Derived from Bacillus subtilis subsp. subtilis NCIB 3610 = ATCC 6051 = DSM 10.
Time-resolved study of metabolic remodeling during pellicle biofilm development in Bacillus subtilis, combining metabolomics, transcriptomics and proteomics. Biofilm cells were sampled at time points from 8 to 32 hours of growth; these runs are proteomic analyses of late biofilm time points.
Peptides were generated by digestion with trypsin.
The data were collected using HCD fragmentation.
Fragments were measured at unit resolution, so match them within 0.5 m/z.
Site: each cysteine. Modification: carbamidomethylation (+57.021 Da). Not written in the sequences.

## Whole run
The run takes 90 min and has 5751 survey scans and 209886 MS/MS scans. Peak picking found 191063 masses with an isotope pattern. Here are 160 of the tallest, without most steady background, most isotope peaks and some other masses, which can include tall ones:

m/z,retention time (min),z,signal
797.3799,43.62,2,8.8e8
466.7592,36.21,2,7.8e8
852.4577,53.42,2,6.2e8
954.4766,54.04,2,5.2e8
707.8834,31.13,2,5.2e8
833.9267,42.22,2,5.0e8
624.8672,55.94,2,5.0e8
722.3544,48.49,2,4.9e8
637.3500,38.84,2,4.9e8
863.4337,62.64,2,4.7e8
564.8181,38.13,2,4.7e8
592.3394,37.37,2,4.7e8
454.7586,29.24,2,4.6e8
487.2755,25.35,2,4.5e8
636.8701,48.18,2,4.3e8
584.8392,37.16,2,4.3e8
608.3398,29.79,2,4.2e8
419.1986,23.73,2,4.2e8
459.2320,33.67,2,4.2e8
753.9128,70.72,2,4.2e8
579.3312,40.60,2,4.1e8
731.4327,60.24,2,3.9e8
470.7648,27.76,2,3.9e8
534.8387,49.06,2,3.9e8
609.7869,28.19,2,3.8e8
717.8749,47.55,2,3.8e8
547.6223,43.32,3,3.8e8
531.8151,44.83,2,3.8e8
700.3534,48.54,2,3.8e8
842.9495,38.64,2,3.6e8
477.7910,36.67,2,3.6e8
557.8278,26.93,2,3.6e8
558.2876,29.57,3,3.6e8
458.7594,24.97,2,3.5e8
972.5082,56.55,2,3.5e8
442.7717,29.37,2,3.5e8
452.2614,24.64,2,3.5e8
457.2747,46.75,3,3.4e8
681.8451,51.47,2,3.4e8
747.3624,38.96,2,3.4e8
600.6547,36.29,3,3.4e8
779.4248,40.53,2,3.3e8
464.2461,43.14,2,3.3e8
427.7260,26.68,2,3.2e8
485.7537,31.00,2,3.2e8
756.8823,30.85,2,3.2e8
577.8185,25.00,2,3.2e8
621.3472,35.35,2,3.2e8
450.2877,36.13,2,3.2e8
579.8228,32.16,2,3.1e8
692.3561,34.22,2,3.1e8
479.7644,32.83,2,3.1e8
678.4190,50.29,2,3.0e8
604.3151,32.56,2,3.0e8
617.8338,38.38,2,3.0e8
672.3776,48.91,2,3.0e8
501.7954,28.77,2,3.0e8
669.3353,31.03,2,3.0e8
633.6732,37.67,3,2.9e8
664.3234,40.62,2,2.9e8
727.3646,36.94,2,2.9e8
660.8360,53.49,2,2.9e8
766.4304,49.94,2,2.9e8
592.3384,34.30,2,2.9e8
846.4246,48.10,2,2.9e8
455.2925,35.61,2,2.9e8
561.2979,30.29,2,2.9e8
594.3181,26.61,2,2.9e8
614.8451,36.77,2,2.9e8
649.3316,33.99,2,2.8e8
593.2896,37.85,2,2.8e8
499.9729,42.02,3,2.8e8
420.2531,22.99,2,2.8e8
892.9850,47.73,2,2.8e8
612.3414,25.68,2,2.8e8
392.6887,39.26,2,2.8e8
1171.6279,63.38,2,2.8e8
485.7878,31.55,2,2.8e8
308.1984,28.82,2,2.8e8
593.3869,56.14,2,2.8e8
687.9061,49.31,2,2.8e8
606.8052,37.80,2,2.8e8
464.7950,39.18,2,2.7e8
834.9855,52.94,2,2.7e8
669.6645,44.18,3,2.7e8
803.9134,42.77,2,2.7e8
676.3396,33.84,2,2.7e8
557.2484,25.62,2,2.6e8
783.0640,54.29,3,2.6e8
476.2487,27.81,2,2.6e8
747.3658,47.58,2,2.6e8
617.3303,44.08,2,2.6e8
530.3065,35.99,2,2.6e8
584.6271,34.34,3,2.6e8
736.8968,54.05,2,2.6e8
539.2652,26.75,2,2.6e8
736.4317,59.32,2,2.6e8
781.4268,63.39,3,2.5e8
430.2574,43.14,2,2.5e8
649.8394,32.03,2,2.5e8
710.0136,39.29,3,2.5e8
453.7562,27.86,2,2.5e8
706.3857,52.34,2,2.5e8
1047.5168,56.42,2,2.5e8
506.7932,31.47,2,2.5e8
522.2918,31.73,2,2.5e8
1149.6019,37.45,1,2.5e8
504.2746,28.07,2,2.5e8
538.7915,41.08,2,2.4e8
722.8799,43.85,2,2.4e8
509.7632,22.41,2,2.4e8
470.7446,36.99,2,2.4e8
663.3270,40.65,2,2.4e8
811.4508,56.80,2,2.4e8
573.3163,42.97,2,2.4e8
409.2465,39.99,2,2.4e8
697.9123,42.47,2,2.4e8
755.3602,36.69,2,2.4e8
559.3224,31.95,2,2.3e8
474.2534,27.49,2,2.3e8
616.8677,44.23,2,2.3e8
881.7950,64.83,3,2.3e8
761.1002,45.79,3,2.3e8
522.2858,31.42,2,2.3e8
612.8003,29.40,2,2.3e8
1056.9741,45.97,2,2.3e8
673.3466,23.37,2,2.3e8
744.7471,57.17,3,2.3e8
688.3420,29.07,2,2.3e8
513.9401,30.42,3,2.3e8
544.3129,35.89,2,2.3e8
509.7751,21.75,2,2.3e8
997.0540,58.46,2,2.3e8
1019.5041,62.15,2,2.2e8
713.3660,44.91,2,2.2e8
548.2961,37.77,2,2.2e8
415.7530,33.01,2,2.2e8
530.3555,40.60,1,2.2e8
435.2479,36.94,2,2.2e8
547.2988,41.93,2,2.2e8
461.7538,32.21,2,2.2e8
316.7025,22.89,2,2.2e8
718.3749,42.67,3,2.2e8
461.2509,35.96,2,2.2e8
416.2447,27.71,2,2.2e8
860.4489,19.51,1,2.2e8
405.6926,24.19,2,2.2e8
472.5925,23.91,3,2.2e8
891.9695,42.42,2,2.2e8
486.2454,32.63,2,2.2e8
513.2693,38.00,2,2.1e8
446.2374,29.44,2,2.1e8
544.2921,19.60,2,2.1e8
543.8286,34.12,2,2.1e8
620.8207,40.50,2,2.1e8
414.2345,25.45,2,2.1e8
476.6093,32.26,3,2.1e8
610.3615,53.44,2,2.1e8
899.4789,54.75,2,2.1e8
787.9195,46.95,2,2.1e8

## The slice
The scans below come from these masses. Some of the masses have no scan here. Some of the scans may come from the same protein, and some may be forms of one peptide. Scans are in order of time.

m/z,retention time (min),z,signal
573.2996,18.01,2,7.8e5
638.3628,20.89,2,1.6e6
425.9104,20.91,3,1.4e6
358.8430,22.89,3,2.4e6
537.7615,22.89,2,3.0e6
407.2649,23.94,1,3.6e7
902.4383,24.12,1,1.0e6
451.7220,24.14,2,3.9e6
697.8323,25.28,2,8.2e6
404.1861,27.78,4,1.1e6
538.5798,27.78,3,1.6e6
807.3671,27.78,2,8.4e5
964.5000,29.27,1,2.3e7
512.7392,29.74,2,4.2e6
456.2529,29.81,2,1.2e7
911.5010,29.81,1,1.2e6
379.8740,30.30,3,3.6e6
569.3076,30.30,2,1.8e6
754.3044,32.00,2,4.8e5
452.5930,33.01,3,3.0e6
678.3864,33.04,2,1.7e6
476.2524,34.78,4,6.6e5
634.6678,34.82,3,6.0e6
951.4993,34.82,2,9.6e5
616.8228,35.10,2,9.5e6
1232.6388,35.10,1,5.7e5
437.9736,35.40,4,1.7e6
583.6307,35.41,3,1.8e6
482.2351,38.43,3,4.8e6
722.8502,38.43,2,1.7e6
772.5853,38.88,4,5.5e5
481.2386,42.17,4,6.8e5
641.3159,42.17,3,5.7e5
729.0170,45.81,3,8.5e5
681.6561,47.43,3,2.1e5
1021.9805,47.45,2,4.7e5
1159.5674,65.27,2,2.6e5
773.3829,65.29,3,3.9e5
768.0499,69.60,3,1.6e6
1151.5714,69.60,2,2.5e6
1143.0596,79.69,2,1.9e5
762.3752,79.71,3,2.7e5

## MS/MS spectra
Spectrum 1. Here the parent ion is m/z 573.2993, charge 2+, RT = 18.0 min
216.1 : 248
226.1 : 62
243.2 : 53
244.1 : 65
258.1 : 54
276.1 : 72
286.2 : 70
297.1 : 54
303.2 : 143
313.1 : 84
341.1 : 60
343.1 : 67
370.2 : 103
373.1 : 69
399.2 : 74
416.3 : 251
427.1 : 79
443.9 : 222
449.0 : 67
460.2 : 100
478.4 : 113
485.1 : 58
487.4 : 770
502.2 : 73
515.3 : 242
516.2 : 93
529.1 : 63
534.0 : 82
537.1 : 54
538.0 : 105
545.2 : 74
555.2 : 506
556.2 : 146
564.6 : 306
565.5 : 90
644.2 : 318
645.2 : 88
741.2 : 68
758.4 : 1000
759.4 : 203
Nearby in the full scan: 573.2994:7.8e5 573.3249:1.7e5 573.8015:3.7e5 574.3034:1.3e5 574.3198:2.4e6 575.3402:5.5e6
What each peak is: 303.2 (y2), 416.3 (y3), 515.3 (y4), 644.2 (y5), 758.4 (y6), 443.9 (y7^2), 487.4 (y8^2), 502.2 (b5), 399.2 (y3-17), 478.4 (y8-18^2), 370.2 (b4-18), 485.1 (b5-17), 564.6 (prec-18^2), 516.2 (y4 iso1), 645.2 (y5 iso1), 759.4 (y6 iso1)
Peptide call: GDSKNEVLQR
Match confidence: 99%
From: Threonine--tRNA ligase 2 (thrZ, P18256)

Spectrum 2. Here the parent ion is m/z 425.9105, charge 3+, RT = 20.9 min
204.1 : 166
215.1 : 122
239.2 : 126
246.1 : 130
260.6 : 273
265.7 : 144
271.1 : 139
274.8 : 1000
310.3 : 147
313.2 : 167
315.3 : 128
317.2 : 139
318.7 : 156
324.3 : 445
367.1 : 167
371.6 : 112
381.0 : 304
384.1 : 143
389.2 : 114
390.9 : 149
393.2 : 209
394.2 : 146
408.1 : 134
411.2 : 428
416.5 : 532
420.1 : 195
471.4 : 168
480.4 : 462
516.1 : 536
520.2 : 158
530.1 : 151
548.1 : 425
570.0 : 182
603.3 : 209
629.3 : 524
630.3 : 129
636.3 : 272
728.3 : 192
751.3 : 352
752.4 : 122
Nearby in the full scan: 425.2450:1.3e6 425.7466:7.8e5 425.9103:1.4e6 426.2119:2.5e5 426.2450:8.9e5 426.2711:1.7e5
What each peak is: 246.1 (y2), 317.2 (y3), 629.3 (y6), 728.3 (y7), 570.0 (y11^2), 411.2 (b4), 548.1 (b5), 274.8 (b5^2), 324.3 (b6^2), 381.0 (b7^2), 416.5 (b8^2), 480.4 (b9^2), 530.1 (b5-18), 520.2 (a5), 315.3 (y6^2 or b6-18^2), 516.1 (y5 or b10^2), 420.1 (prec-18^3), 630.3 (y6 iso1)
Peptide call: HTTAHVLAQAVK
Match confidence: 99%
From: Threonine--tRNA ligase 2 (thrZ, P18256)

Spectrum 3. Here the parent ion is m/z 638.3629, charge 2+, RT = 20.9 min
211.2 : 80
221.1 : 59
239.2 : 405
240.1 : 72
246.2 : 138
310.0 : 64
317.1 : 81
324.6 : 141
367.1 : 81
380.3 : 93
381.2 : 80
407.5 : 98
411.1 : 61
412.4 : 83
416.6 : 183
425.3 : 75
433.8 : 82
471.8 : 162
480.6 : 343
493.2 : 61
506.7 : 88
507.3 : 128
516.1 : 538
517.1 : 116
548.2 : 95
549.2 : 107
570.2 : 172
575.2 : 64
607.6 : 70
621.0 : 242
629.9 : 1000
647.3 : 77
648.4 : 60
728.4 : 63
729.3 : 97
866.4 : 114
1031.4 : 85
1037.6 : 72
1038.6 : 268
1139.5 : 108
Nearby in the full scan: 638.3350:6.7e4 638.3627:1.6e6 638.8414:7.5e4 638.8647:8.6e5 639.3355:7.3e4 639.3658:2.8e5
Same neutral mass as scan 2, at another charge and at about the same time. Recurring here: that scan's b4, b5, b9^2, y2, y3, y7 and y11^2.
What each peak is: 246.2 (y2), 317.1 (y3), 516.1 (y5), 728.4 (y7), 1037.6 (y10), 570.2 (y11^2), 239.2 (b2), 411.1 (b4), 548.2 (b5), 647.3 (b6), 480.6 (b9^2), 221.1 (b2-18), 211.2 (a2), 517.1 (y5 iso1)
Peptide call: HTTAHVLAQAVK
Match confidence: 99%
From: Threonine--tRNA ligase 2 (thrZ, P18256)

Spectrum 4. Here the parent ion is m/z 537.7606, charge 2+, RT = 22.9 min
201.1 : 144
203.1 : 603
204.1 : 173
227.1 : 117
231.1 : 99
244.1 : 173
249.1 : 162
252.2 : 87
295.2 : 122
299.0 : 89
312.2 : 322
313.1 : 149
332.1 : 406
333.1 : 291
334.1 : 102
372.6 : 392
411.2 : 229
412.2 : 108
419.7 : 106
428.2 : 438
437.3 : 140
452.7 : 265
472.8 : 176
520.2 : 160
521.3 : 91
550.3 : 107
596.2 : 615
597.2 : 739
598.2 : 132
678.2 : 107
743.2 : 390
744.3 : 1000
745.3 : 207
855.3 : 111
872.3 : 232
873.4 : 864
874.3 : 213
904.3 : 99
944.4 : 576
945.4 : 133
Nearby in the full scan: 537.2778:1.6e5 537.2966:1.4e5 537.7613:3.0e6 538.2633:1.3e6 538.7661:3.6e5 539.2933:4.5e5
What each peak is: 312.2 (y2), 411.2 (y3), 596.2 (y5), 743.2 (y6), 372.6 (y6^2), 872.3 (y7), 203.1 (b2), 332.1 (b3), 295.2 (y2-17), 855.3 (y7-17)
Peptide call: MAEFGQVHR
Match confidence: 99%
From: Threonine--tRNA ligase 2 (thrZ, P18256)

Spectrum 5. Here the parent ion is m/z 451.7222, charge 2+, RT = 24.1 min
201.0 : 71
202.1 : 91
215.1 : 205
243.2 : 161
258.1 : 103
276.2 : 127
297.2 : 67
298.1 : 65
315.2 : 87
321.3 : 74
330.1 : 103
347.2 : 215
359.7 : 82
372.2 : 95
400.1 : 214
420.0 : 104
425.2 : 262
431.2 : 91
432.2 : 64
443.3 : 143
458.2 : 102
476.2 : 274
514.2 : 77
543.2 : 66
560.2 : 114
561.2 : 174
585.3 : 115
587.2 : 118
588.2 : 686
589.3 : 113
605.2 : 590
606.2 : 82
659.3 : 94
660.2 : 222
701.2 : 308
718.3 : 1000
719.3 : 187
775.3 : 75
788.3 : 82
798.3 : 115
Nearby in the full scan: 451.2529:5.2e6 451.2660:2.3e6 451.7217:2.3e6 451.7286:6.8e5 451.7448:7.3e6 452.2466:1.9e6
What each peak is: 425.2 (y3), 588.2 (y4), 701.2 (y5), 788.3 (y6), 202.1 (b2), 315.2 (b3), 321.3 (y2-17), 297.2 (b3-18), 589.3 (y4 iso1)
Peptide call: NSLYSYR
Match confidence: 98%
From: Threonine--tRNA ligase 2 (thrZ, P18256)

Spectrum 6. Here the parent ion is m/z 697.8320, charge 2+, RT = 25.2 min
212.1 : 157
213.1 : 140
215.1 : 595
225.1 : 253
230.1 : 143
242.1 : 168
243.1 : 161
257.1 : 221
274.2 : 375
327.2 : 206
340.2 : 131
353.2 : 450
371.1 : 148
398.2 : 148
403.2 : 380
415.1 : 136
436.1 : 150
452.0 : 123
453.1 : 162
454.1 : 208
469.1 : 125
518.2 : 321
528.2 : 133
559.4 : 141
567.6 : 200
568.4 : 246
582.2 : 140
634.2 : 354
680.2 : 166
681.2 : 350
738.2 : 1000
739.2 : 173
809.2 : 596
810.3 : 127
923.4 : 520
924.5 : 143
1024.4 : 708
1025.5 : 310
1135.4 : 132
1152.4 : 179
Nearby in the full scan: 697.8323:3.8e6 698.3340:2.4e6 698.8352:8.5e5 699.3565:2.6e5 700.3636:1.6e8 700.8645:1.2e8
What each peak is: 274.2 (y2), 403.2 (y3), 518.2 (y4), 681.2 (y5), 738.2 (y6), 809.2 (y7), 923.4 (y8), 1024.4 (y9), 1152.4 (y10), 243.1 (b2), 371.1 (b3), 257.1 (y2-17), 1135.4 (y10-17), 225.1 (b2-18), 353.2 (b3-18), 215.1 (a2), 739.2 (y6 iso1), 810.3 (y7 iso1), 924.5 (y8 iso1), 1025.5 (y9 iso1)
Peptide call: ELQTNAGYDEVR
Match confidence: 99%
From: Threonine--tRNA ligase 2 (thrZ, P18256)

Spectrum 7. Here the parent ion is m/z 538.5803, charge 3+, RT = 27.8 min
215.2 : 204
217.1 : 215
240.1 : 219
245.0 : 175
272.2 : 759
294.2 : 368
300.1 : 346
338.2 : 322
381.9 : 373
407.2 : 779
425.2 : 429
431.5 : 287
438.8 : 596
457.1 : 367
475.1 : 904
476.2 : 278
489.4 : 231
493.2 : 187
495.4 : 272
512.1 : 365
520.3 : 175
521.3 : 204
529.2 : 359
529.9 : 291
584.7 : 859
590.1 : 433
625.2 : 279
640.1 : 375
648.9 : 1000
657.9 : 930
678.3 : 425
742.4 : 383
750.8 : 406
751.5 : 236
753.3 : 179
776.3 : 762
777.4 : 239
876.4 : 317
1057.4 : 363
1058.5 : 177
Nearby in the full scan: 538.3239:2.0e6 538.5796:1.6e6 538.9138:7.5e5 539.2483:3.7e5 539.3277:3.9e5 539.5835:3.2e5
What each peak is: 338.2 (y2), 475.1 (y3), 590.1 (y4), 776.3 (y5), 1057.4 (y8), 529.2 (y8^2), 657.9 (y10^2), 438.8 (y10^3), 750.8 (y11^2), 300.1 (b2), 215.2 (b3^2), 520.3 (y8-18^2), 272.2 (a2), 457.1 (y6^2 or y3-18), 476.2 (y3 iso1), 777.4 (y5 iso1), 1058.5 (y8 iso1)
Peptide call: LWEQSGHWDHYR
Match confidence: 99%
From: Threonine--tRNA ligase 2 (thrZ, P18256)

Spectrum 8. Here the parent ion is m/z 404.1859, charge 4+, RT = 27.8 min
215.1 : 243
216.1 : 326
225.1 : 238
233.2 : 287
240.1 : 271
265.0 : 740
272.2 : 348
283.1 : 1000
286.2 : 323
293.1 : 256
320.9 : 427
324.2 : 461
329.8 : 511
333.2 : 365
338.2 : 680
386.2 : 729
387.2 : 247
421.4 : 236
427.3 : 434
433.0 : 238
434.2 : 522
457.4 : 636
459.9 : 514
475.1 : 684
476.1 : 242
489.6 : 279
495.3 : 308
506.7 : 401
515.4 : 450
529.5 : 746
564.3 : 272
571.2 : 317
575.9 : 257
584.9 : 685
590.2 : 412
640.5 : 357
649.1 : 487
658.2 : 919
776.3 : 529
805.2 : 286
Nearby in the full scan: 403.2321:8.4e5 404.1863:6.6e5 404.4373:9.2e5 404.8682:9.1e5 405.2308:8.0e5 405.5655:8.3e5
Same neutral mass as scan 7, in a different charge state and at about the same time. The peaks in common include scan 7's b3^2, y2, y3, y4, y5, y8^2 and y10^2.
What each peak is: 338.2 (y2), 475.1 (y3), 590.2 (y4), 776.3 (y5), 457.4 (y6^2), 324.2 (y7^3), 529.5 (y8^2), 658.2 (y10^2), 215.1 (b3^2), 272.2 (a2), 476.1 (y3 iso1)
Peptide call: LWEQSGHWDHYR
Match confidence: 99%
From: Threonine--tRNA ligase 2 (thrZ, P18256)

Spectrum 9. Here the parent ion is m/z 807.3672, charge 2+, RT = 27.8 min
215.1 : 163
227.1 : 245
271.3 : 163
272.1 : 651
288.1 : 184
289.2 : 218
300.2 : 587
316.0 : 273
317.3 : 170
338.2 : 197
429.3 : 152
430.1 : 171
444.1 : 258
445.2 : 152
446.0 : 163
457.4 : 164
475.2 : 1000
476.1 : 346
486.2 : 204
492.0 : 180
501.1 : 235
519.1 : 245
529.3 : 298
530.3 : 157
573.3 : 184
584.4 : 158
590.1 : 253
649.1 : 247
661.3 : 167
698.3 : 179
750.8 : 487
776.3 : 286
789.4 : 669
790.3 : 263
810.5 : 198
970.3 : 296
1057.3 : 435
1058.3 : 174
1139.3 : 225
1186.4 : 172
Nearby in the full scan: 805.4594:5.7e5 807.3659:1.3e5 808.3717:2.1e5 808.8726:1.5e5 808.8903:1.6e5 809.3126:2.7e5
Same neutral mass as scan 7, in a different charge state and at about the same time. The peaks in common include scan 7's b2, y2, y3, y4, y5, y8 and y11^2.
What each peak is: 338.2 (y2), 475.2 (y3), 590.1 (y4), 776.3 (y5), 970.3 (y7), 1057.3 (y8), 750.8 (y11^2), 300.2 (b2), 429.3 (b3), 1139.3 (b9), 272.1 (a2), 529.3 (a4 or y8^2), 476.1 (y3 iso1), 1058.3 (y8 iso1)
Peptide call: LWEQSGHWDHYR
Match confidence: 99%
From: Threonine--tRNA ligase 2 (thrZ, P18256)

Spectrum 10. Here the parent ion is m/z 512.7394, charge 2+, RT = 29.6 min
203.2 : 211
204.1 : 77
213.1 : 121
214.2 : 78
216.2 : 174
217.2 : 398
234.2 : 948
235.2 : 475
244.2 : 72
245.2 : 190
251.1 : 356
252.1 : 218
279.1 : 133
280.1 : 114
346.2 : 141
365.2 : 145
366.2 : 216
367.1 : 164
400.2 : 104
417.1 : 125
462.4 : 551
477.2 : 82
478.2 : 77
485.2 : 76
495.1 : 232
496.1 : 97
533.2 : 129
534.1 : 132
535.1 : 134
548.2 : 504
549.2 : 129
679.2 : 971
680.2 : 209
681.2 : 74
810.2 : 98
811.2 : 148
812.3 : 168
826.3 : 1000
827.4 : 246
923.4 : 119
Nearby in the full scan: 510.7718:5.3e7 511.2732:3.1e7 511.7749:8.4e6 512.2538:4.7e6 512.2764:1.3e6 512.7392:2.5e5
What each peak is: 417.1 (y3), 548.2 (y4), 679.2 (y5), 826.3 (y6), 923.4 (y7), 462.4 (y7^2), 346.2 (b3), 477.2 (b4), 400.2 (y3-17), 549.2 (y4 iso1), 680.2 (y5 iso1), 827.4 (y6 iso1)
Peptide call: TPFMMNQR
Match confidence: 99%
From: Threonine--tRNA ligase 2 (thrZ, P18256)

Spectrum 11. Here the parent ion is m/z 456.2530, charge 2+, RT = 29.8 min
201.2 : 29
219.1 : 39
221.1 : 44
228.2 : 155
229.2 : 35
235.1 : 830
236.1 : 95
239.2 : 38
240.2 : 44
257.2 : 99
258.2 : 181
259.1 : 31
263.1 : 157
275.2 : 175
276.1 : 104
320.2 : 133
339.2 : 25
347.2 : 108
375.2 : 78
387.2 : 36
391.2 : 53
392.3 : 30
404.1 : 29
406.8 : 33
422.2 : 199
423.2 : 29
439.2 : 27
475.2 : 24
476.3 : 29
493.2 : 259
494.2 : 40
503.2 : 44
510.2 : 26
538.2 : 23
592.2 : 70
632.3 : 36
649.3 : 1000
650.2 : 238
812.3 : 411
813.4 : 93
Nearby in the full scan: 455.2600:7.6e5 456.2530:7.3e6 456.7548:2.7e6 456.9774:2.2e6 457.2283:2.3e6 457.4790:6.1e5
What each peak is: 275.2 (y2), 422.2 (y3), 493.2 (y4), 649.3 (y6), 812.3 (y7), 406.8 (y7^2), 263.1 (b2), 320.2 (b3), 257.2 (y2-18), 258.2 (y2-17), 404.1 (y3-18), 475.2 (y4-18), 476.3 (y4-17), 632.3 (y6-17), 235.1 (a2), 391.2 (a4), 423.2 (y3 iso1), 494.2 (y4 iso1), 650.2 (y6 iso1), 813.4 (y7 iso1)
Peptide call: VYGVAFQK
Match confidence: 99%
From: Threonine--tRNA ligase 2 (thrZ, P18256)

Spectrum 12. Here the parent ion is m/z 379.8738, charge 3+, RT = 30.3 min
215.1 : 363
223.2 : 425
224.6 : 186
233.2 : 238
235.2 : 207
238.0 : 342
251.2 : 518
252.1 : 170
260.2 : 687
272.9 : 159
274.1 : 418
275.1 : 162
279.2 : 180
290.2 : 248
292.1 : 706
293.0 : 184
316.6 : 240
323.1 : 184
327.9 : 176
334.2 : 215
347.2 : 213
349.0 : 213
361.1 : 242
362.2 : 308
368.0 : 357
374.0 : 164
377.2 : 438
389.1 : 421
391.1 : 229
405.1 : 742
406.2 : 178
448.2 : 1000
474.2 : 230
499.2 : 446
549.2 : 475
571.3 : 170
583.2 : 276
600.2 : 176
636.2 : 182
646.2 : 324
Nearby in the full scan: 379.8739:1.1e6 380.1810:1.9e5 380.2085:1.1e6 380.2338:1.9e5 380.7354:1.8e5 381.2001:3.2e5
What each peak is: 260.2 (y2), 391.1 (y3), 448.2 (y4), 224.6 (y4^2), 549.2 (y5), 636.2 (y6), 292.1 (b3), 405.1 (b4), 274.1 (b3-18), 571.3 (b6-18), 406.2 (b4 iso1)
Peptide call: GPHLPSTGMIK
Match confidence: 99%
From: Threonine--tRNA ligase 2 (thrZ, P18256)

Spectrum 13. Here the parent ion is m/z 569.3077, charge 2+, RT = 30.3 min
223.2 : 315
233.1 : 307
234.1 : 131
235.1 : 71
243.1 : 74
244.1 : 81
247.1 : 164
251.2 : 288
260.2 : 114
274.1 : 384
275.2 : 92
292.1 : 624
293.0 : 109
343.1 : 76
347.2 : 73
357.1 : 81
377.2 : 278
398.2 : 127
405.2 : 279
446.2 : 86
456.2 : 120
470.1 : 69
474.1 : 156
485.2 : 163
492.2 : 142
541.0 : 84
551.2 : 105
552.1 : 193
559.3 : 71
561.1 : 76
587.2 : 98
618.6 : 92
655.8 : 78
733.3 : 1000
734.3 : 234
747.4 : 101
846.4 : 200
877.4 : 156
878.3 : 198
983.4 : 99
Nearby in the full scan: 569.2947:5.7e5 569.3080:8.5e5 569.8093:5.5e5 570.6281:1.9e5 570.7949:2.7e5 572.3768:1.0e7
Same neutral mass as scan 12, at another charge and at about the same time. The peaks in common include that scan's b3, b4 and y2.
What each peak is: 260.2 (y2), 733.3 (y7), 846.4 (y8), 983.4 (y9), 492.2 (y9^2), 541.0 (y10^2), 292.1 (b3), 405.2 (b4), 747.4 (b8), 878.3 (b9), 243.1 (y2-17), 274.1 (b3-18), 377.2 (a4), 734.3 (y7 iso1)
Peptide call: GPHLPSTGMIK
Match confidence: 99%
From: Threonine--tRNA ligase 2 (thrZ, P18256)

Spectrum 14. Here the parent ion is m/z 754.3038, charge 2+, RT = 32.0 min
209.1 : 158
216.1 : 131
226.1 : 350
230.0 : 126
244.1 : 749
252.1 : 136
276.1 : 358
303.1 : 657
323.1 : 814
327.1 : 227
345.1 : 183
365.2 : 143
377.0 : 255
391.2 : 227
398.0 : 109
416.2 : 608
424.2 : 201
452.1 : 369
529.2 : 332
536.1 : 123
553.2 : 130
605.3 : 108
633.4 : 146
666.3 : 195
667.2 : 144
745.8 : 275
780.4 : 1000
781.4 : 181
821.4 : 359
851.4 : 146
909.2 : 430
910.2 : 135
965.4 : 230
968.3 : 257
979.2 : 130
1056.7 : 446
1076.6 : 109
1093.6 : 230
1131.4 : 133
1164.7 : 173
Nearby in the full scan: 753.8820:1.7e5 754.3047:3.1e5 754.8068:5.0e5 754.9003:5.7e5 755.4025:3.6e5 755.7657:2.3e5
What each peak is: 276.1 (y2), 391.2 (y3), 605.3 (y5), 821.4 (y7), 968.3 (y8), 1131.4 (y9), 230.0 (b2), 377.0 (b3)
Peptide call: DNM[Oxidation]YFSEVDDTR
Match confidence: 90%
From: Threonine--tRNA ligase 2 (thrZ, P18256)

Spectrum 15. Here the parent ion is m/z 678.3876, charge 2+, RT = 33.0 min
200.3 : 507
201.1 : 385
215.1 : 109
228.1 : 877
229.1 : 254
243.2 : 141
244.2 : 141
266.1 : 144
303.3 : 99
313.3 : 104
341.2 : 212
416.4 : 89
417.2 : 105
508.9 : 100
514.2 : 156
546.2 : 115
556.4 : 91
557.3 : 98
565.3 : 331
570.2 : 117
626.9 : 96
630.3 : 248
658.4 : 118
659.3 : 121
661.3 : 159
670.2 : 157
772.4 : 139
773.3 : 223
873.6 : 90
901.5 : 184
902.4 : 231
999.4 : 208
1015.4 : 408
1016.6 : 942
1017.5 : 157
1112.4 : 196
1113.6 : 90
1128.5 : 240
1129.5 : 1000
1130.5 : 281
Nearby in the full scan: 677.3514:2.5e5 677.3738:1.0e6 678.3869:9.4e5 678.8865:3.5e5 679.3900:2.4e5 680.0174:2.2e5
What each peak is: 658.4 (y5), 772.4 (y6), 901.5 (y7), 1015.4 (y8), 1128.5 (y9), 565.3 (y9^2), 228.1 (b2), 341.2 (b3), 313.3 (a3)
Peptide call: NIINENLEIKR
Match confidence: 99%
From: Threonine--tRNA ligase 2 (thrZ, P18256)

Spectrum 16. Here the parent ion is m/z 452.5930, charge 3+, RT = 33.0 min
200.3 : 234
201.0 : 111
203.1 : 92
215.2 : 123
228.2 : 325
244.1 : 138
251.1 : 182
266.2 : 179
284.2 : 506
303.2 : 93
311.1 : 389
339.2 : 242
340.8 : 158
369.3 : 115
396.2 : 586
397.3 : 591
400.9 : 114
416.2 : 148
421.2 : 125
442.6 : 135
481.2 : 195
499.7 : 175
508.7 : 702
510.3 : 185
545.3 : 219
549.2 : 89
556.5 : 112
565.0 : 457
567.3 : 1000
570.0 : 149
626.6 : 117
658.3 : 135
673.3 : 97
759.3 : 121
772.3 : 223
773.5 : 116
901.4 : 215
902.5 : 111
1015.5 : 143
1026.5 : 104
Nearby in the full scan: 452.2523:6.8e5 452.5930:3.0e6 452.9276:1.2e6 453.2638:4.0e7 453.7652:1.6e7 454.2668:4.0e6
The same neutral mass as scan 15, in a different charge state and at about the same time. Shared peaks include that scan's y5, y6, y7, y8 and y9^2.
What each peak is: 303.2 (y2), 416.2 (y3), 545.3 (y4), 658.3 (y5), 772.3 (y6), 901.4 (y7), 1015.5 (y8), 508.7 (y8^2), 339.2 (y8^3), 565.0 (y9^2), 340.8 (b6-18^2), 397.3 (b7-18^2), 228.2 (b2 or b4^2), 773.5 (y6 iso1), 902.5 (y7 iso1)
Peptide call: NIINENLEIKR
Match confidence: 99%
From: Threonine--tRNA ligase 2 (thrZ, P18256)

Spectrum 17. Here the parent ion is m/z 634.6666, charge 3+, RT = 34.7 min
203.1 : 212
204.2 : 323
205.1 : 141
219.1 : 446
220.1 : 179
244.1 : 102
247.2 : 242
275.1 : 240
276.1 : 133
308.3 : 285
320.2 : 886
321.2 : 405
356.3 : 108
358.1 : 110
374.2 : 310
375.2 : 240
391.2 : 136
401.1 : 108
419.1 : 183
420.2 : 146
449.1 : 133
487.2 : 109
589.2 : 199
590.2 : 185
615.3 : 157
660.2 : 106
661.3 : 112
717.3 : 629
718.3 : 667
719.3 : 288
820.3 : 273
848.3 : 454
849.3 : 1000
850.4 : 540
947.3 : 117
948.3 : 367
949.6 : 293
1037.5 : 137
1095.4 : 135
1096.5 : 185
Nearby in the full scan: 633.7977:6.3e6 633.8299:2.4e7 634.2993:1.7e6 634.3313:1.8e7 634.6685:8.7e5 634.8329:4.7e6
What each peak is: 244.1 (y2), 204.2 (y3^2), 589.2 (y15^3), 374.2 (b3), 487.2 (b4), 615.3 (b5), 219.1 (b2-18), 356.3 (b3-18)
Peptide call: HVHIQLPDGQIQEYPK
Match confidence: 90%
From: Threonine--tRNA ligase 2 (thrZ, P18256)

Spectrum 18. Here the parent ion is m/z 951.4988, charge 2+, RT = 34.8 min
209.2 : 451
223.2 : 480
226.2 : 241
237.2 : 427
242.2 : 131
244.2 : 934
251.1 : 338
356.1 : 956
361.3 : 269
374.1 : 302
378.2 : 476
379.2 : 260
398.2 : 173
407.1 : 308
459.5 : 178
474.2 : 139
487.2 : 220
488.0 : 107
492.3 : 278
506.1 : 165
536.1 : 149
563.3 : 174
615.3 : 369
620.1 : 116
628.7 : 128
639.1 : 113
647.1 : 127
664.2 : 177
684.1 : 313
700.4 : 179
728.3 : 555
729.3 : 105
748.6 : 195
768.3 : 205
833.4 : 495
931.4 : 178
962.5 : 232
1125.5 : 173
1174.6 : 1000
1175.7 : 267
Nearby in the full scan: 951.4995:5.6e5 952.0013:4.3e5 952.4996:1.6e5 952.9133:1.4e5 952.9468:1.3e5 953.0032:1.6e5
Same neutral mass as scan 17, in a different charge state and at about the same time. Recurring here: that scan's b3, b4, b5 and y2.
What each peak is: 244.2 (y2), 407.1 (y3), 536.1 (y4), 664.2 (y5), 962.5 (y8), 1174.6 (y10), 833.4 (y14^2), 237.2 (b2), 374.1 (b3), 487.2 (b4), 615.3 (b5), 728.3 (b6), 1125.5 (b10), 563.3 (b10^2), 684.1 (b12^2), 748.6 (b13^2), 226.2 (y2-18), 356.1 (b3-18), 209.2 (a2), 700.4 (a6), 729.3 (b6 iso1), 1175.7 (y10 iso1)
Peptide call: HVHIQLPDGQIQEYPK
Match confidence: 99%
From: Threonine--tRNA ligase 2 (thrZ, P18256)

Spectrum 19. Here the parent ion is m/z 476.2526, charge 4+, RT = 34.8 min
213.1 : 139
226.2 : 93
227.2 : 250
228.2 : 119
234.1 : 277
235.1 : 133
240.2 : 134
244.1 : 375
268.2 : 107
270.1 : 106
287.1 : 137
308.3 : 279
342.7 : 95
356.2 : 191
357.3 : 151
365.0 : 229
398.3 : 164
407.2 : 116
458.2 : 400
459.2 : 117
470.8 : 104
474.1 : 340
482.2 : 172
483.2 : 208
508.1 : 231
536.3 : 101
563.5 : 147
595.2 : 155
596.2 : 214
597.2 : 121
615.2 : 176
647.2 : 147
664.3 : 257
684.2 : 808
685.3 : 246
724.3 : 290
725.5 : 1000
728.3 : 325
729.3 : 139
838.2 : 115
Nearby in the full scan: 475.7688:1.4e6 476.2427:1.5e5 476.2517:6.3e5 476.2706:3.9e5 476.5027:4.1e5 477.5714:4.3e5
The same neutral mass as scan 18, at another charge and at about the same time. The peaks in common include that scan's b5, b6, b10^2, b12^2, y2, y3, y4 and y5.
What each peak is: 244.1 (y2), 407.2 (y3), 536.3 (y4), 664.3 (y5), 482.2 (y8^2), 615.2 (b5), 728.3 (b6), 365.0 (b6^2), 470.8 (b8^2), 563.5 (b10^2), 684.2 (b12^2), 226.2 (y2-18), 647.2 (y5-17), 729.3 (b6 iso1)
Peptide call: HVHIQLPDGQIQEYPK
Match confidence: 99%
From: Threonine--tRNA ligase 2 (thrZ, P18256)

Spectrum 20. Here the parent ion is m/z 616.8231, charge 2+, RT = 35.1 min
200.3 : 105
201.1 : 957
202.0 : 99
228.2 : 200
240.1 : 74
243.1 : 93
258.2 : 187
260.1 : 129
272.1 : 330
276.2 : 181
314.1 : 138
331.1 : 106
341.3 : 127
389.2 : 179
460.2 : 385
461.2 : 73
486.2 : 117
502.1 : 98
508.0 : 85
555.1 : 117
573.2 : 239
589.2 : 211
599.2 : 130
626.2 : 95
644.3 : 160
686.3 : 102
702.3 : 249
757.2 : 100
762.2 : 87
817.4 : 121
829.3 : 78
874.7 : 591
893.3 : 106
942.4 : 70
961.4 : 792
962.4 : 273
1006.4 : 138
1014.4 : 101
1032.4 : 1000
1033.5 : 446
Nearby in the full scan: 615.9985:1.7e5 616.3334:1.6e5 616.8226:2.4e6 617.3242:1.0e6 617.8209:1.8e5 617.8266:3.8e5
What each peak is: 276.2 (y2), 389.2 (y3), 460.2 (y4), 589.2 (y5), 702.3 (y6), 817.4 (y7), 961.4 (y9), 1032.4 (y10), 573.2 (y11^2), 201.1 (b2), 272.1 (b3), 644.3 (b7), 1014.4 (y10-18), 626.2 (b7-18), 331.1 (a4), 461.2 (y4 iso1), 962.4 (y9 iso1), 1033.5 (y10 iso1)
Peptide call: SLASGDLEAIEK
Match confidence: 99%
From: Threonine--tRNA ligase 2 (thrZ, P18256)

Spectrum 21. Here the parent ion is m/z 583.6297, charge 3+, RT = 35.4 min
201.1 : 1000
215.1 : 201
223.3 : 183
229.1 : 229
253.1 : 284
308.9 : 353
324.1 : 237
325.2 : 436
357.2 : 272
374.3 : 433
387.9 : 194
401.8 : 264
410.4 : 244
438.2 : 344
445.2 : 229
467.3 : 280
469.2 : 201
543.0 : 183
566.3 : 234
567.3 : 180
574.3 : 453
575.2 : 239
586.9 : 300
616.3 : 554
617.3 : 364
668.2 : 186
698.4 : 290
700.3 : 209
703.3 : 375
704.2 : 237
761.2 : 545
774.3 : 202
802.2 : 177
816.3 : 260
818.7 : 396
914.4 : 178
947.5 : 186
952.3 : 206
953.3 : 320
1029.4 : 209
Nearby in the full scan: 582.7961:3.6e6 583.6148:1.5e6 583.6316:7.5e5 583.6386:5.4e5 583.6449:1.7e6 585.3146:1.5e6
What each peak is: 374.3 (y3), 445.2 (y4), 223.3 (y4^2), 574.3 (y5), 703.3 (y6), 816.3 (y7), 947.5 (y8), 543.0 (y9^2), 668.2 (y11^2), 469.2 (y12^3), 761.2 (y13^2), 229.1 (b2), 802.2 (b7), 401.8 (b7^2), 467.3 (b8^2), 357.2 (y3-17), 201.1 (a2)
Peptide call: DLDAHLHMLEEAAKR
Match confidence: 99%
From: Threonine--tRNA ligase 2 (thrZ, P18256)

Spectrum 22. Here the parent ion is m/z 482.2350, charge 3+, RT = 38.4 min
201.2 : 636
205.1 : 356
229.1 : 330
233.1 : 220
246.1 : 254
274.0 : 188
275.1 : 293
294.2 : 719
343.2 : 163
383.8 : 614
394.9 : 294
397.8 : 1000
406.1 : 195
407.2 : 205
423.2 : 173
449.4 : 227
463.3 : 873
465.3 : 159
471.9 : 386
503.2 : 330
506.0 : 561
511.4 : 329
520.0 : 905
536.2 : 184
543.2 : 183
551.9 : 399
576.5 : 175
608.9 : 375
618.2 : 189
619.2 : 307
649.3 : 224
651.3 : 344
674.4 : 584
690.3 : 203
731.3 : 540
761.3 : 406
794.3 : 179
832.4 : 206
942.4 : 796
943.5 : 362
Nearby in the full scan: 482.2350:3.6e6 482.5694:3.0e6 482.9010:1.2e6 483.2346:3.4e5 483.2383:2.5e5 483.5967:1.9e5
What each peak is: 294.2 (y2), 407.2 (y3), 651.3 (y5), 394.9 (y6^2), 423.2 (y7^2), 942.4 (y8), 471.9 (y8^2), 551.9 (y9^2), 608.9 (y10^2), 674.4 (y11^2), 229.1 (b2), 343.2 (b3), 503.2 (b4), 794.3 (b7), 397.8 (b7^2), 463.3 (b8^2), 520.0 (b9^2), 576.5 (b10^2), 201.2 (a2), 943.5 (y8 iso1)
Peptide call: PMNCPGHMLIFK
Match confidence: 99%
From: Threonine--tRNA ligase 2 (thrZ, P18256)

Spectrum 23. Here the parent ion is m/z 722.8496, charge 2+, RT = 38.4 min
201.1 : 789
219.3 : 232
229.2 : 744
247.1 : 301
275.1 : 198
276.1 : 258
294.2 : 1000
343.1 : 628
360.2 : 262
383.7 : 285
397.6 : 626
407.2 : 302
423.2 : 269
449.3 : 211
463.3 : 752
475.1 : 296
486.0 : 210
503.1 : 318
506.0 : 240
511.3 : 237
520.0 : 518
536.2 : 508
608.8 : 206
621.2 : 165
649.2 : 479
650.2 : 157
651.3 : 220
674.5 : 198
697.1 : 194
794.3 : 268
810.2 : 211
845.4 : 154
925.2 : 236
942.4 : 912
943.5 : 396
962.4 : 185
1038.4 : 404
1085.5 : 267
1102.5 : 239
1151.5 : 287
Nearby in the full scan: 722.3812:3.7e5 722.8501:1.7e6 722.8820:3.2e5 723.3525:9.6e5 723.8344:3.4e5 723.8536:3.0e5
Same neutral mass as scan 22, in a different charge state and at about the same time. The peaks in common include scan 22's b9^2, y2, y3, y5, y7^2, y8, y10^2 and y11^2.
What each peak is: 294.2 (y2), 407.2 (y3), 651.3 (y5), 845.4 (y7), 423.2 (y7^2), 942.4 (y8), 1102.5 (y9), 608.8 (y10^2), 674.5 (y11^2), 229.2 (b2), 343.1 (b3), 503.1 (b4), 794.3 (b7), 397.6 (b7^2), 925.2 (b8), 463.3 (b8^2), 1038.4 (b9), 520.0 (b9^2), 1151.5 (b10), 276.1 (y2-18), 1085.5 (y9-17), 486.0 (b4-17), 201.1 (a2), 475.1 (a4), 943.5 (y8 iso1)
Peptide call: PMNCPGHMLIFK
Match confidence: 99%
From: Threonine--tRNA ligase 2 (thrZ, P18256)

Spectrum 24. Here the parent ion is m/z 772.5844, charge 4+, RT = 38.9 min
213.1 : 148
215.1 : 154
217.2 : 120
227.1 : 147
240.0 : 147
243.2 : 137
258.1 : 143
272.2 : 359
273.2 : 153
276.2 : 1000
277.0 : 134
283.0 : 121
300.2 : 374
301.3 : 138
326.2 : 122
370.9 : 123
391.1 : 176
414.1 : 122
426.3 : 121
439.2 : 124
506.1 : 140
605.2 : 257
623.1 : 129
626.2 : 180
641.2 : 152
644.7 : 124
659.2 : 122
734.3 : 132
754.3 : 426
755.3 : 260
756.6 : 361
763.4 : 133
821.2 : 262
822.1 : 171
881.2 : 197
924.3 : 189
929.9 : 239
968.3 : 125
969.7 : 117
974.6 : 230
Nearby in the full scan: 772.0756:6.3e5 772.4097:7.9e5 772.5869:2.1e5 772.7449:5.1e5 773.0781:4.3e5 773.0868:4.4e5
What each peak is: 276.2 (y2), 391.1 (y3), 506.1 (y4), 605.2 (y5), 734.3 (y6), 821.2 (y7), 968.3 (y8), 974.6 (y15^2), 929.9 (y22^3), 300.2 (b2), 258.1 (y2-18), 626.2 (b5-18), 272.2 (a2), 822.1 (y7 iso1)
Peptide call: LWEQSGHWDHYRDNMYFSEVDDTR picked at isotope +1
Match confidence: 80%
Alternative assignments: LWEQSGHWDHYRDN[Deamidated]MYFSEVDDTR 5%
A deamidated peptide is hard to tell from a heavier isotope of the unmodified one.
From: Threonine--tRNA ligase 2 (thrZ, P18256)

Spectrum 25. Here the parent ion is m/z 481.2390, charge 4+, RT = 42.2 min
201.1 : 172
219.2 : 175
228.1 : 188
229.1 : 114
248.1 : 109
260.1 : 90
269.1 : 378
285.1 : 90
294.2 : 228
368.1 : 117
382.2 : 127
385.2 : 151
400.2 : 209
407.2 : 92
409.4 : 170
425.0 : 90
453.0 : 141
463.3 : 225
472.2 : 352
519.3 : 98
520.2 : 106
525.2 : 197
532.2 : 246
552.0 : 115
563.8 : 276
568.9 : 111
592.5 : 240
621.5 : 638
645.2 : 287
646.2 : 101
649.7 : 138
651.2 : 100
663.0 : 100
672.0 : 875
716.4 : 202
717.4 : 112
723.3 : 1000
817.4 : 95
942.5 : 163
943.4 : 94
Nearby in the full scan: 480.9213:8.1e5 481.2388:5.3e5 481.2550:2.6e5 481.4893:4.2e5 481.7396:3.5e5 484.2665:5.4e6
Relative to scan 23, the neutral mass is about 477.24 Da heavier. Recurring here: that scan's y2, y3 and y8.
What each peak is: 294.2 (y2), 407.2 (y3), 520.2 (y4), 942.5 (y8), 472.2 (y8^2), 552.0 (y9^2), 723.3 (y12^2), 525.2 (y13^3), 568.9 (y14^3), 219.2 (b2), 201.1 (b2-18), 943.4 (y8 iso1)
Peptide call: FAMKPMNCPGHMLIFK
Match confidence: 99%
From: Threonine--tRNA ligase 2 (thrZ, P18256)

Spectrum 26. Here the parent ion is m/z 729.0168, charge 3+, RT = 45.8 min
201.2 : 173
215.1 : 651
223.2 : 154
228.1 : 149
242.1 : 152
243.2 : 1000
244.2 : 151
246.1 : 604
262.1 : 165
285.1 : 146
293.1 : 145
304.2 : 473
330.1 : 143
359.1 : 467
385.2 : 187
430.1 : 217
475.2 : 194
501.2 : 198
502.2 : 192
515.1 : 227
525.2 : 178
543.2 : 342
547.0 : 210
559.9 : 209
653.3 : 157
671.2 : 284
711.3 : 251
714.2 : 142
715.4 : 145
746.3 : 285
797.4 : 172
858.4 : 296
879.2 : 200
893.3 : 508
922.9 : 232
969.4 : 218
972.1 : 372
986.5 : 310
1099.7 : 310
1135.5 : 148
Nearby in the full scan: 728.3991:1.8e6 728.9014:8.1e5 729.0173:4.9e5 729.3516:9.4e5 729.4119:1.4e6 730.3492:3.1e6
What each peak is: 304.2 (y2), 547.0 (y4), 746.3 (y6), 893.3 (y7), 1135.5 (y9), 797.4 (y13^2), 879.2 (y14^2), 922.9 (y15^2), 972.1 (y16^2), 243.2 (b2), 711.3 (b12-18^2), 215.1 (a2)
Peptide call: IEVSYEEAEELFAQKDER
Match confidence: 99%
From: Threonine--tRNA ligase 2 (thrZ, P18256)

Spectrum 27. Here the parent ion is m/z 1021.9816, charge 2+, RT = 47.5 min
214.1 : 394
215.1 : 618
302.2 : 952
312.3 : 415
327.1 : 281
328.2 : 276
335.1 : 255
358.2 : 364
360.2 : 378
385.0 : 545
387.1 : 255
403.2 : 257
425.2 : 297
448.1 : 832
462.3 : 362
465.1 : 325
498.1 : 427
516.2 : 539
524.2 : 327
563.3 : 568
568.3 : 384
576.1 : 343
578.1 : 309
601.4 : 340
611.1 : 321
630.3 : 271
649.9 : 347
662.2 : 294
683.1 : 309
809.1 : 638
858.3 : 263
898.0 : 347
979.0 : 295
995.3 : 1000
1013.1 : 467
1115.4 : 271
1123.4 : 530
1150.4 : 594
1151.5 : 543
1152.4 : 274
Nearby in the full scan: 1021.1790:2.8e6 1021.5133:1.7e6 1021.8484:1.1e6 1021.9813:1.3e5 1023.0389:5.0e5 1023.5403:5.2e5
What each peak is: 335.1 (y2), 448.1 (y3), 563.3 (y4), 662.2 (y5), 809.1 (y6), 995.3 (y8), 1123.4 (y9), 302.2 (b3), 516.2 (b5), 387.1 (a4), 498.1 (b5-18 or y8^2), 1013.1 (prec-18^2)
Peptide call: GEDITLYQQGEFVDLCR
Match confidence: 99%
From: Threonine--tRNA ligase 2 (thrZ, P18256)

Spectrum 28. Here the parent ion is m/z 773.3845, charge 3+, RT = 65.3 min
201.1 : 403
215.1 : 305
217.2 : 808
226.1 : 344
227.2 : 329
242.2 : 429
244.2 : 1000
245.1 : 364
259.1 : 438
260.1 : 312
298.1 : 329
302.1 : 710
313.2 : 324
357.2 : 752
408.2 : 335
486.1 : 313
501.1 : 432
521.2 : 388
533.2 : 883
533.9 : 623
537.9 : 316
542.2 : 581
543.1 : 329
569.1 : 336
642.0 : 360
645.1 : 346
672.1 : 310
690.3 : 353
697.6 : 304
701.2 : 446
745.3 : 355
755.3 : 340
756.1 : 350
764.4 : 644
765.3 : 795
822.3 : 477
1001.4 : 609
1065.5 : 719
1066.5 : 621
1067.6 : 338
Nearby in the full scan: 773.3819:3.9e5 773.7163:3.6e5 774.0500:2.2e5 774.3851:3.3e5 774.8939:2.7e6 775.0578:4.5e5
What each peak is: 244.2 (y2), 357.2 (y3), 764.4 (y6), 1065.5 (y9), 569.1 (y10^2), 242.2 (b2), 690.3 (b6), 226.1 (y2-18)
Peptide call: QLGLFMFSEEAPGM[Oxidation]PFYLPK
Match confidence: 90%
From: Threonine--tRNA ligase 2 (thrZ, P18256)

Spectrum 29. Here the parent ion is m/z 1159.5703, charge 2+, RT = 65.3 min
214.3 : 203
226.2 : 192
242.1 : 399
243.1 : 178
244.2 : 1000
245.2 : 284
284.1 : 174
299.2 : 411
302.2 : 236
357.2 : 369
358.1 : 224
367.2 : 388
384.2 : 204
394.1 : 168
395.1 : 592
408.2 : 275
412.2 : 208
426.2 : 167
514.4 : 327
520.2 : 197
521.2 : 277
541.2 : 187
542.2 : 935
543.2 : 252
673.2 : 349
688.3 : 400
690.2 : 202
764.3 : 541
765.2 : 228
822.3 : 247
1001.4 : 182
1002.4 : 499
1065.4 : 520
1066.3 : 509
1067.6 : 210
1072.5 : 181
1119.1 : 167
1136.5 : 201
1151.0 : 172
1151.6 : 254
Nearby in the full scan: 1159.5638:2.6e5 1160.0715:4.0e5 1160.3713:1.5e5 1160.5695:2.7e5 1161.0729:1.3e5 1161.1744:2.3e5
Same neutral mass as scan 28, in a different charge state and at about the same time. Recurring here: that scan's b2, b6, y2, y3, y6 and y9.
What each peak is: 244.2 (y2), 357.2 (y3), 520.2 (y4), 764.3 (y6), 1065.4 (y9), 1136.5 (y10), 242.1 (b2), 299.2 (b3), 412.2 (b4), 690.2 (b6), 226.2 (y2-18), 394.1 (b4-18), 395.1 (b4-17), 541.2 (b5-18), 542.2 (b5-17), 673.2 (b6-17), 214.3 (a2), 384.2 (a4), 543.2 (b5-17 iso1), 765.2 (y6 iso1)
Peptide call: QLGLFMFSEEAPGM[Oxidation]PFYLPK
Match confidence: 99%
From: Threonine--tRNA ligase 2 (thrZ, P18256)

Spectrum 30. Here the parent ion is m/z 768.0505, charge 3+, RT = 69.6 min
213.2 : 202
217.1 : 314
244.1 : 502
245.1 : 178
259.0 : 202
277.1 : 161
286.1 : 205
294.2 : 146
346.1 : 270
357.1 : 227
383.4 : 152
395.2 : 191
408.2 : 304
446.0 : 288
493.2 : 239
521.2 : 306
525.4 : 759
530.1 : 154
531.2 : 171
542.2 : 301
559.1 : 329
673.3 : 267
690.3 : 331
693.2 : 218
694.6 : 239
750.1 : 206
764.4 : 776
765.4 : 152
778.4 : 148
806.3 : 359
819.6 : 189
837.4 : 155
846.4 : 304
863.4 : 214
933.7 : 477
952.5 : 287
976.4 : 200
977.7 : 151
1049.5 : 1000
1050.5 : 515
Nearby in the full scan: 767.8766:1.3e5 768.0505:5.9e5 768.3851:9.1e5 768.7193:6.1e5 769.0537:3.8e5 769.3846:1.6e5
Against scan 29, the neutral mass is about 16.00 Da lighter. Recurring here: scan 29's b6, y2, y3 and y6. Shifted by that mass: that scan's y9 to 1049.5.
What each peak is: 244.1 (y2), 357.1 (y3), 764.4 (y6), 952.5 (y8), 1049.5 (y9), 525.4 (y9^2), 559.1 (b5), 690.3 (b6), 837.4 (b7), 863.4 (y15-18^2), 395.2 (b4-17), 673.3 (b6-17), 765.4 (y6 iso1), 1050.5 (y9 iso1)
Peptide call: QLGLFMFSEEAPGMPFYLPK
Match confidence: 90%
From: Threonine--tRNA ligase 2 (thrZ, P18256)

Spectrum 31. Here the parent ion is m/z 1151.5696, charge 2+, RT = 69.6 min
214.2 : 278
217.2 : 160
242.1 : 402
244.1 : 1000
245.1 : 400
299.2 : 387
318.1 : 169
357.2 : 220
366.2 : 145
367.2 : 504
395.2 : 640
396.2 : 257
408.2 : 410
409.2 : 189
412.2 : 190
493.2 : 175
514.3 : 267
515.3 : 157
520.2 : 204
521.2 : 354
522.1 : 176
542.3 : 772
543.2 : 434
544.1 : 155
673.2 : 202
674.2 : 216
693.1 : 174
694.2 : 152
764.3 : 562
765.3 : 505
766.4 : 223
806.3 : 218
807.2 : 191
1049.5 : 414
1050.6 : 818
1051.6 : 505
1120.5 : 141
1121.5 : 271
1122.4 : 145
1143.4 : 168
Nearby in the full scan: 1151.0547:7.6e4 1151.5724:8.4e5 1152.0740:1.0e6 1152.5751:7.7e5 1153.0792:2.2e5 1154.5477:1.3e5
The same neutral mass as scan 30, at another charge and at about the same time. Recurring here: scan 30's y2, y3, y6 and y9.
What each peak is: 244.1 (y2), 357.2 (y3), 520.2 (y4), 764.3 (y6), 1049.5 (y9), 1120.5 (y10), 242.1 (b2), 299.2 (b3), 412.2 (b4), 395.2 (b4-17), 542.3 (b5-17), 673.2 (b6-17), 214.2 (a2)
Peptide call: QLGLFMFSEEAPGMPFYLPK
Match confidence: 99%
From: Threonine--tRNA ligase 2 (thrZ, P18256)

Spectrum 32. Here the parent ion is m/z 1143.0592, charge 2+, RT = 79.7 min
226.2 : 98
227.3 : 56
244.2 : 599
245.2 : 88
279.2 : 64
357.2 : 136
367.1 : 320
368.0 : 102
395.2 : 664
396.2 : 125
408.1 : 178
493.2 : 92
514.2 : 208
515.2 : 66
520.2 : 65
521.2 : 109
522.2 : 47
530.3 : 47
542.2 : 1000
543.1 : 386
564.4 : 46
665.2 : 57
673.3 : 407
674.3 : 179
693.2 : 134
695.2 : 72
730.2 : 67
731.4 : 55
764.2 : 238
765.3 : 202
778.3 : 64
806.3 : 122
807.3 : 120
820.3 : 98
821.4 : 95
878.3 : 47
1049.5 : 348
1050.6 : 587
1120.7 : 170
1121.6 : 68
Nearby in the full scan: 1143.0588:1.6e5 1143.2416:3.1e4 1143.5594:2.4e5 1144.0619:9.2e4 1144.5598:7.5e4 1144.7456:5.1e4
Against scan 31, the neutral mass is about 17.02 Da lighter. Recurring here: scan 31's y2, y3, y4, y6, y9 and y10. Shifted by that mass: scan 31's b4 to 395.2.
What each peak is: 244.2 (y2), 357.2 (y3), 520.2 (y4), 764.2 (y6), 1049.5 (y9), 1120.7 (y10), 395.2 (b4), 542.2 (b5), 673.3 (b6), 820.3 (b7), 226.2 (y2-18), 878.3 (y7-17), 367.1 (a4), 514.2 (a5), 396.2 (b4 iso1), 543.1 (b5 iso1), 674.3 (b6 iso1), 1121.6 (y10 iso1)
Peptide call: [Gln->pyro-Glu]-QLGLFMFSEEAPGMPFYLPK
Match confidence: 99%
From: Threonine--tRNA ligase 2 (thrZ, P18256)

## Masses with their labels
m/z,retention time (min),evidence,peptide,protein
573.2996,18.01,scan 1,GDSKNEVLQR,thrZ
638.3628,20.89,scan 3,HTTAHVLAQAVK,thrZ
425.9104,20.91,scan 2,HTTAHVLAQAVK,thrZ
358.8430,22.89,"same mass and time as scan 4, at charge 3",MAEFGQVHR,thrZ
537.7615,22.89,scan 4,MAEFGQVHR,thrZ
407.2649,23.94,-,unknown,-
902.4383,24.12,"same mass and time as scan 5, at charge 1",NSLYSYR,thrZ
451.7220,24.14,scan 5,NSLYSYR,thrZ
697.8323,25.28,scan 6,ELQTNAGYDEVR,thrZ
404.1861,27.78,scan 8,LWEQSGHWDHYR,thrZ
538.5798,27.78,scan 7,LWEQSGHWDHYR,thrZ
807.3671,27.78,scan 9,LWEQSGHWDHYR,thrZ
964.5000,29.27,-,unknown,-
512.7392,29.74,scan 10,TPFMMNQR,thrZ
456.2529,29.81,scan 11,VYGVAFQK,thrZ
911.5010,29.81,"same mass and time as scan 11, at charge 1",VYGVAFQK,thrZ
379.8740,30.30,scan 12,GPHLPSTGMIK,thrZ
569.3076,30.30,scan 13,GPHLPSTGMIK,thrZ
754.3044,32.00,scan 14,DNM[Oxidation]YFSEVDDTR,thrZ
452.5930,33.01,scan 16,NIINENLEIKR,thrZ
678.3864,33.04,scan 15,NIINENLEIKR,thrZ
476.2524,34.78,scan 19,HVHIQLPDGQIQEYPK,thrZ
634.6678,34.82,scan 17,HVHIQLPDGQIQEYPK,thrZ
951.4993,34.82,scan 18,HVHIQLPDGQIQEYPK,thrZ
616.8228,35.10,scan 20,SLASGDLEAIEK,thrZ
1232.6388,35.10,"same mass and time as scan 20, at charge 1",SLASGDLEAIEK,thrZ
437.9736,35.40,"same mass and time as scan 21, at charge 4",DLDAHLHMLEEAAKR,thrZ
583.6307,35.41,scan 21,DLDAHLHMLEEAAKR,thrZ
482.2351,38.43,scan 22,PMNCPGHMLIFK,thrZ
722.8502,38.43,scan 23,PMNCPGHMLIFK,thrZ
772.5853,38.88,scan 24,LWEQSGHWDHYRDNMYFSEVDDTR picked at isotope +1 (uncertain),thrZ
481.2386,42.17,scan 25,FAMKPMNCPGHMLIFK,thrZ
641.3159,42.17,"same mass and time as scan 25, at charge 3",FAMKPMNCPGHMLIFK,thrZ
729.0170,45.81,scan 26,IEVSYEEAEELFAQKDER,thrZ
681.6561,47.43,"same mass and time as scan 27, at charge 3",GEDITLYQQGEFVDLCR,thrZ
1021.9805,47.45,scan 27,GEDITLYQQGEFVDLCR,thrZ
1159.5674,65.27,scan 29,QLGLFMFSEEAPGM[Oxidation]PFYLPK,thrZ
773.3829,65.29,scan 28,QLGLFMFSEEAPGM[Oxidation]PFYLPK,thrZ
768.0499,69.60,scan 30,QLGLFMFSEEAPGMPFYLPK,thrZ
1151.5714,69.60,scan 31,QLGLFMFSEEAPGMPFYLPK,thrZ
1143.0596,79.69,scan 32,[Gln->pyro-Glu]-QLGLFMFSEEAPGMPFYLPK,thrZ
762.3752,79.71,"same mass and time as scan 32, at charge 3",[Gln->pyro-Glu]-QLGLFMFSEEAPGMPFYLPK,thrZ

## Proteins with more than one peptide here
- Scans 1, 2, 3, 4, 5, 6, 7, 8, 9, 10, 11, 12, 13, 14, 15, 16, 17, 18, 19, 20, 21, 22, 23, 24, 25, 26, 27, 28, 29, 30, 31 and 32: 20 peptides of Threonine--tRNA ligase 2 (thrZ, P18256). These scans cover residues 4-19, 76-87, 114-125, 129-157, 169-196, 210-227, 230-244, 252-271, 285-351 and 357-365 of its 638 residues.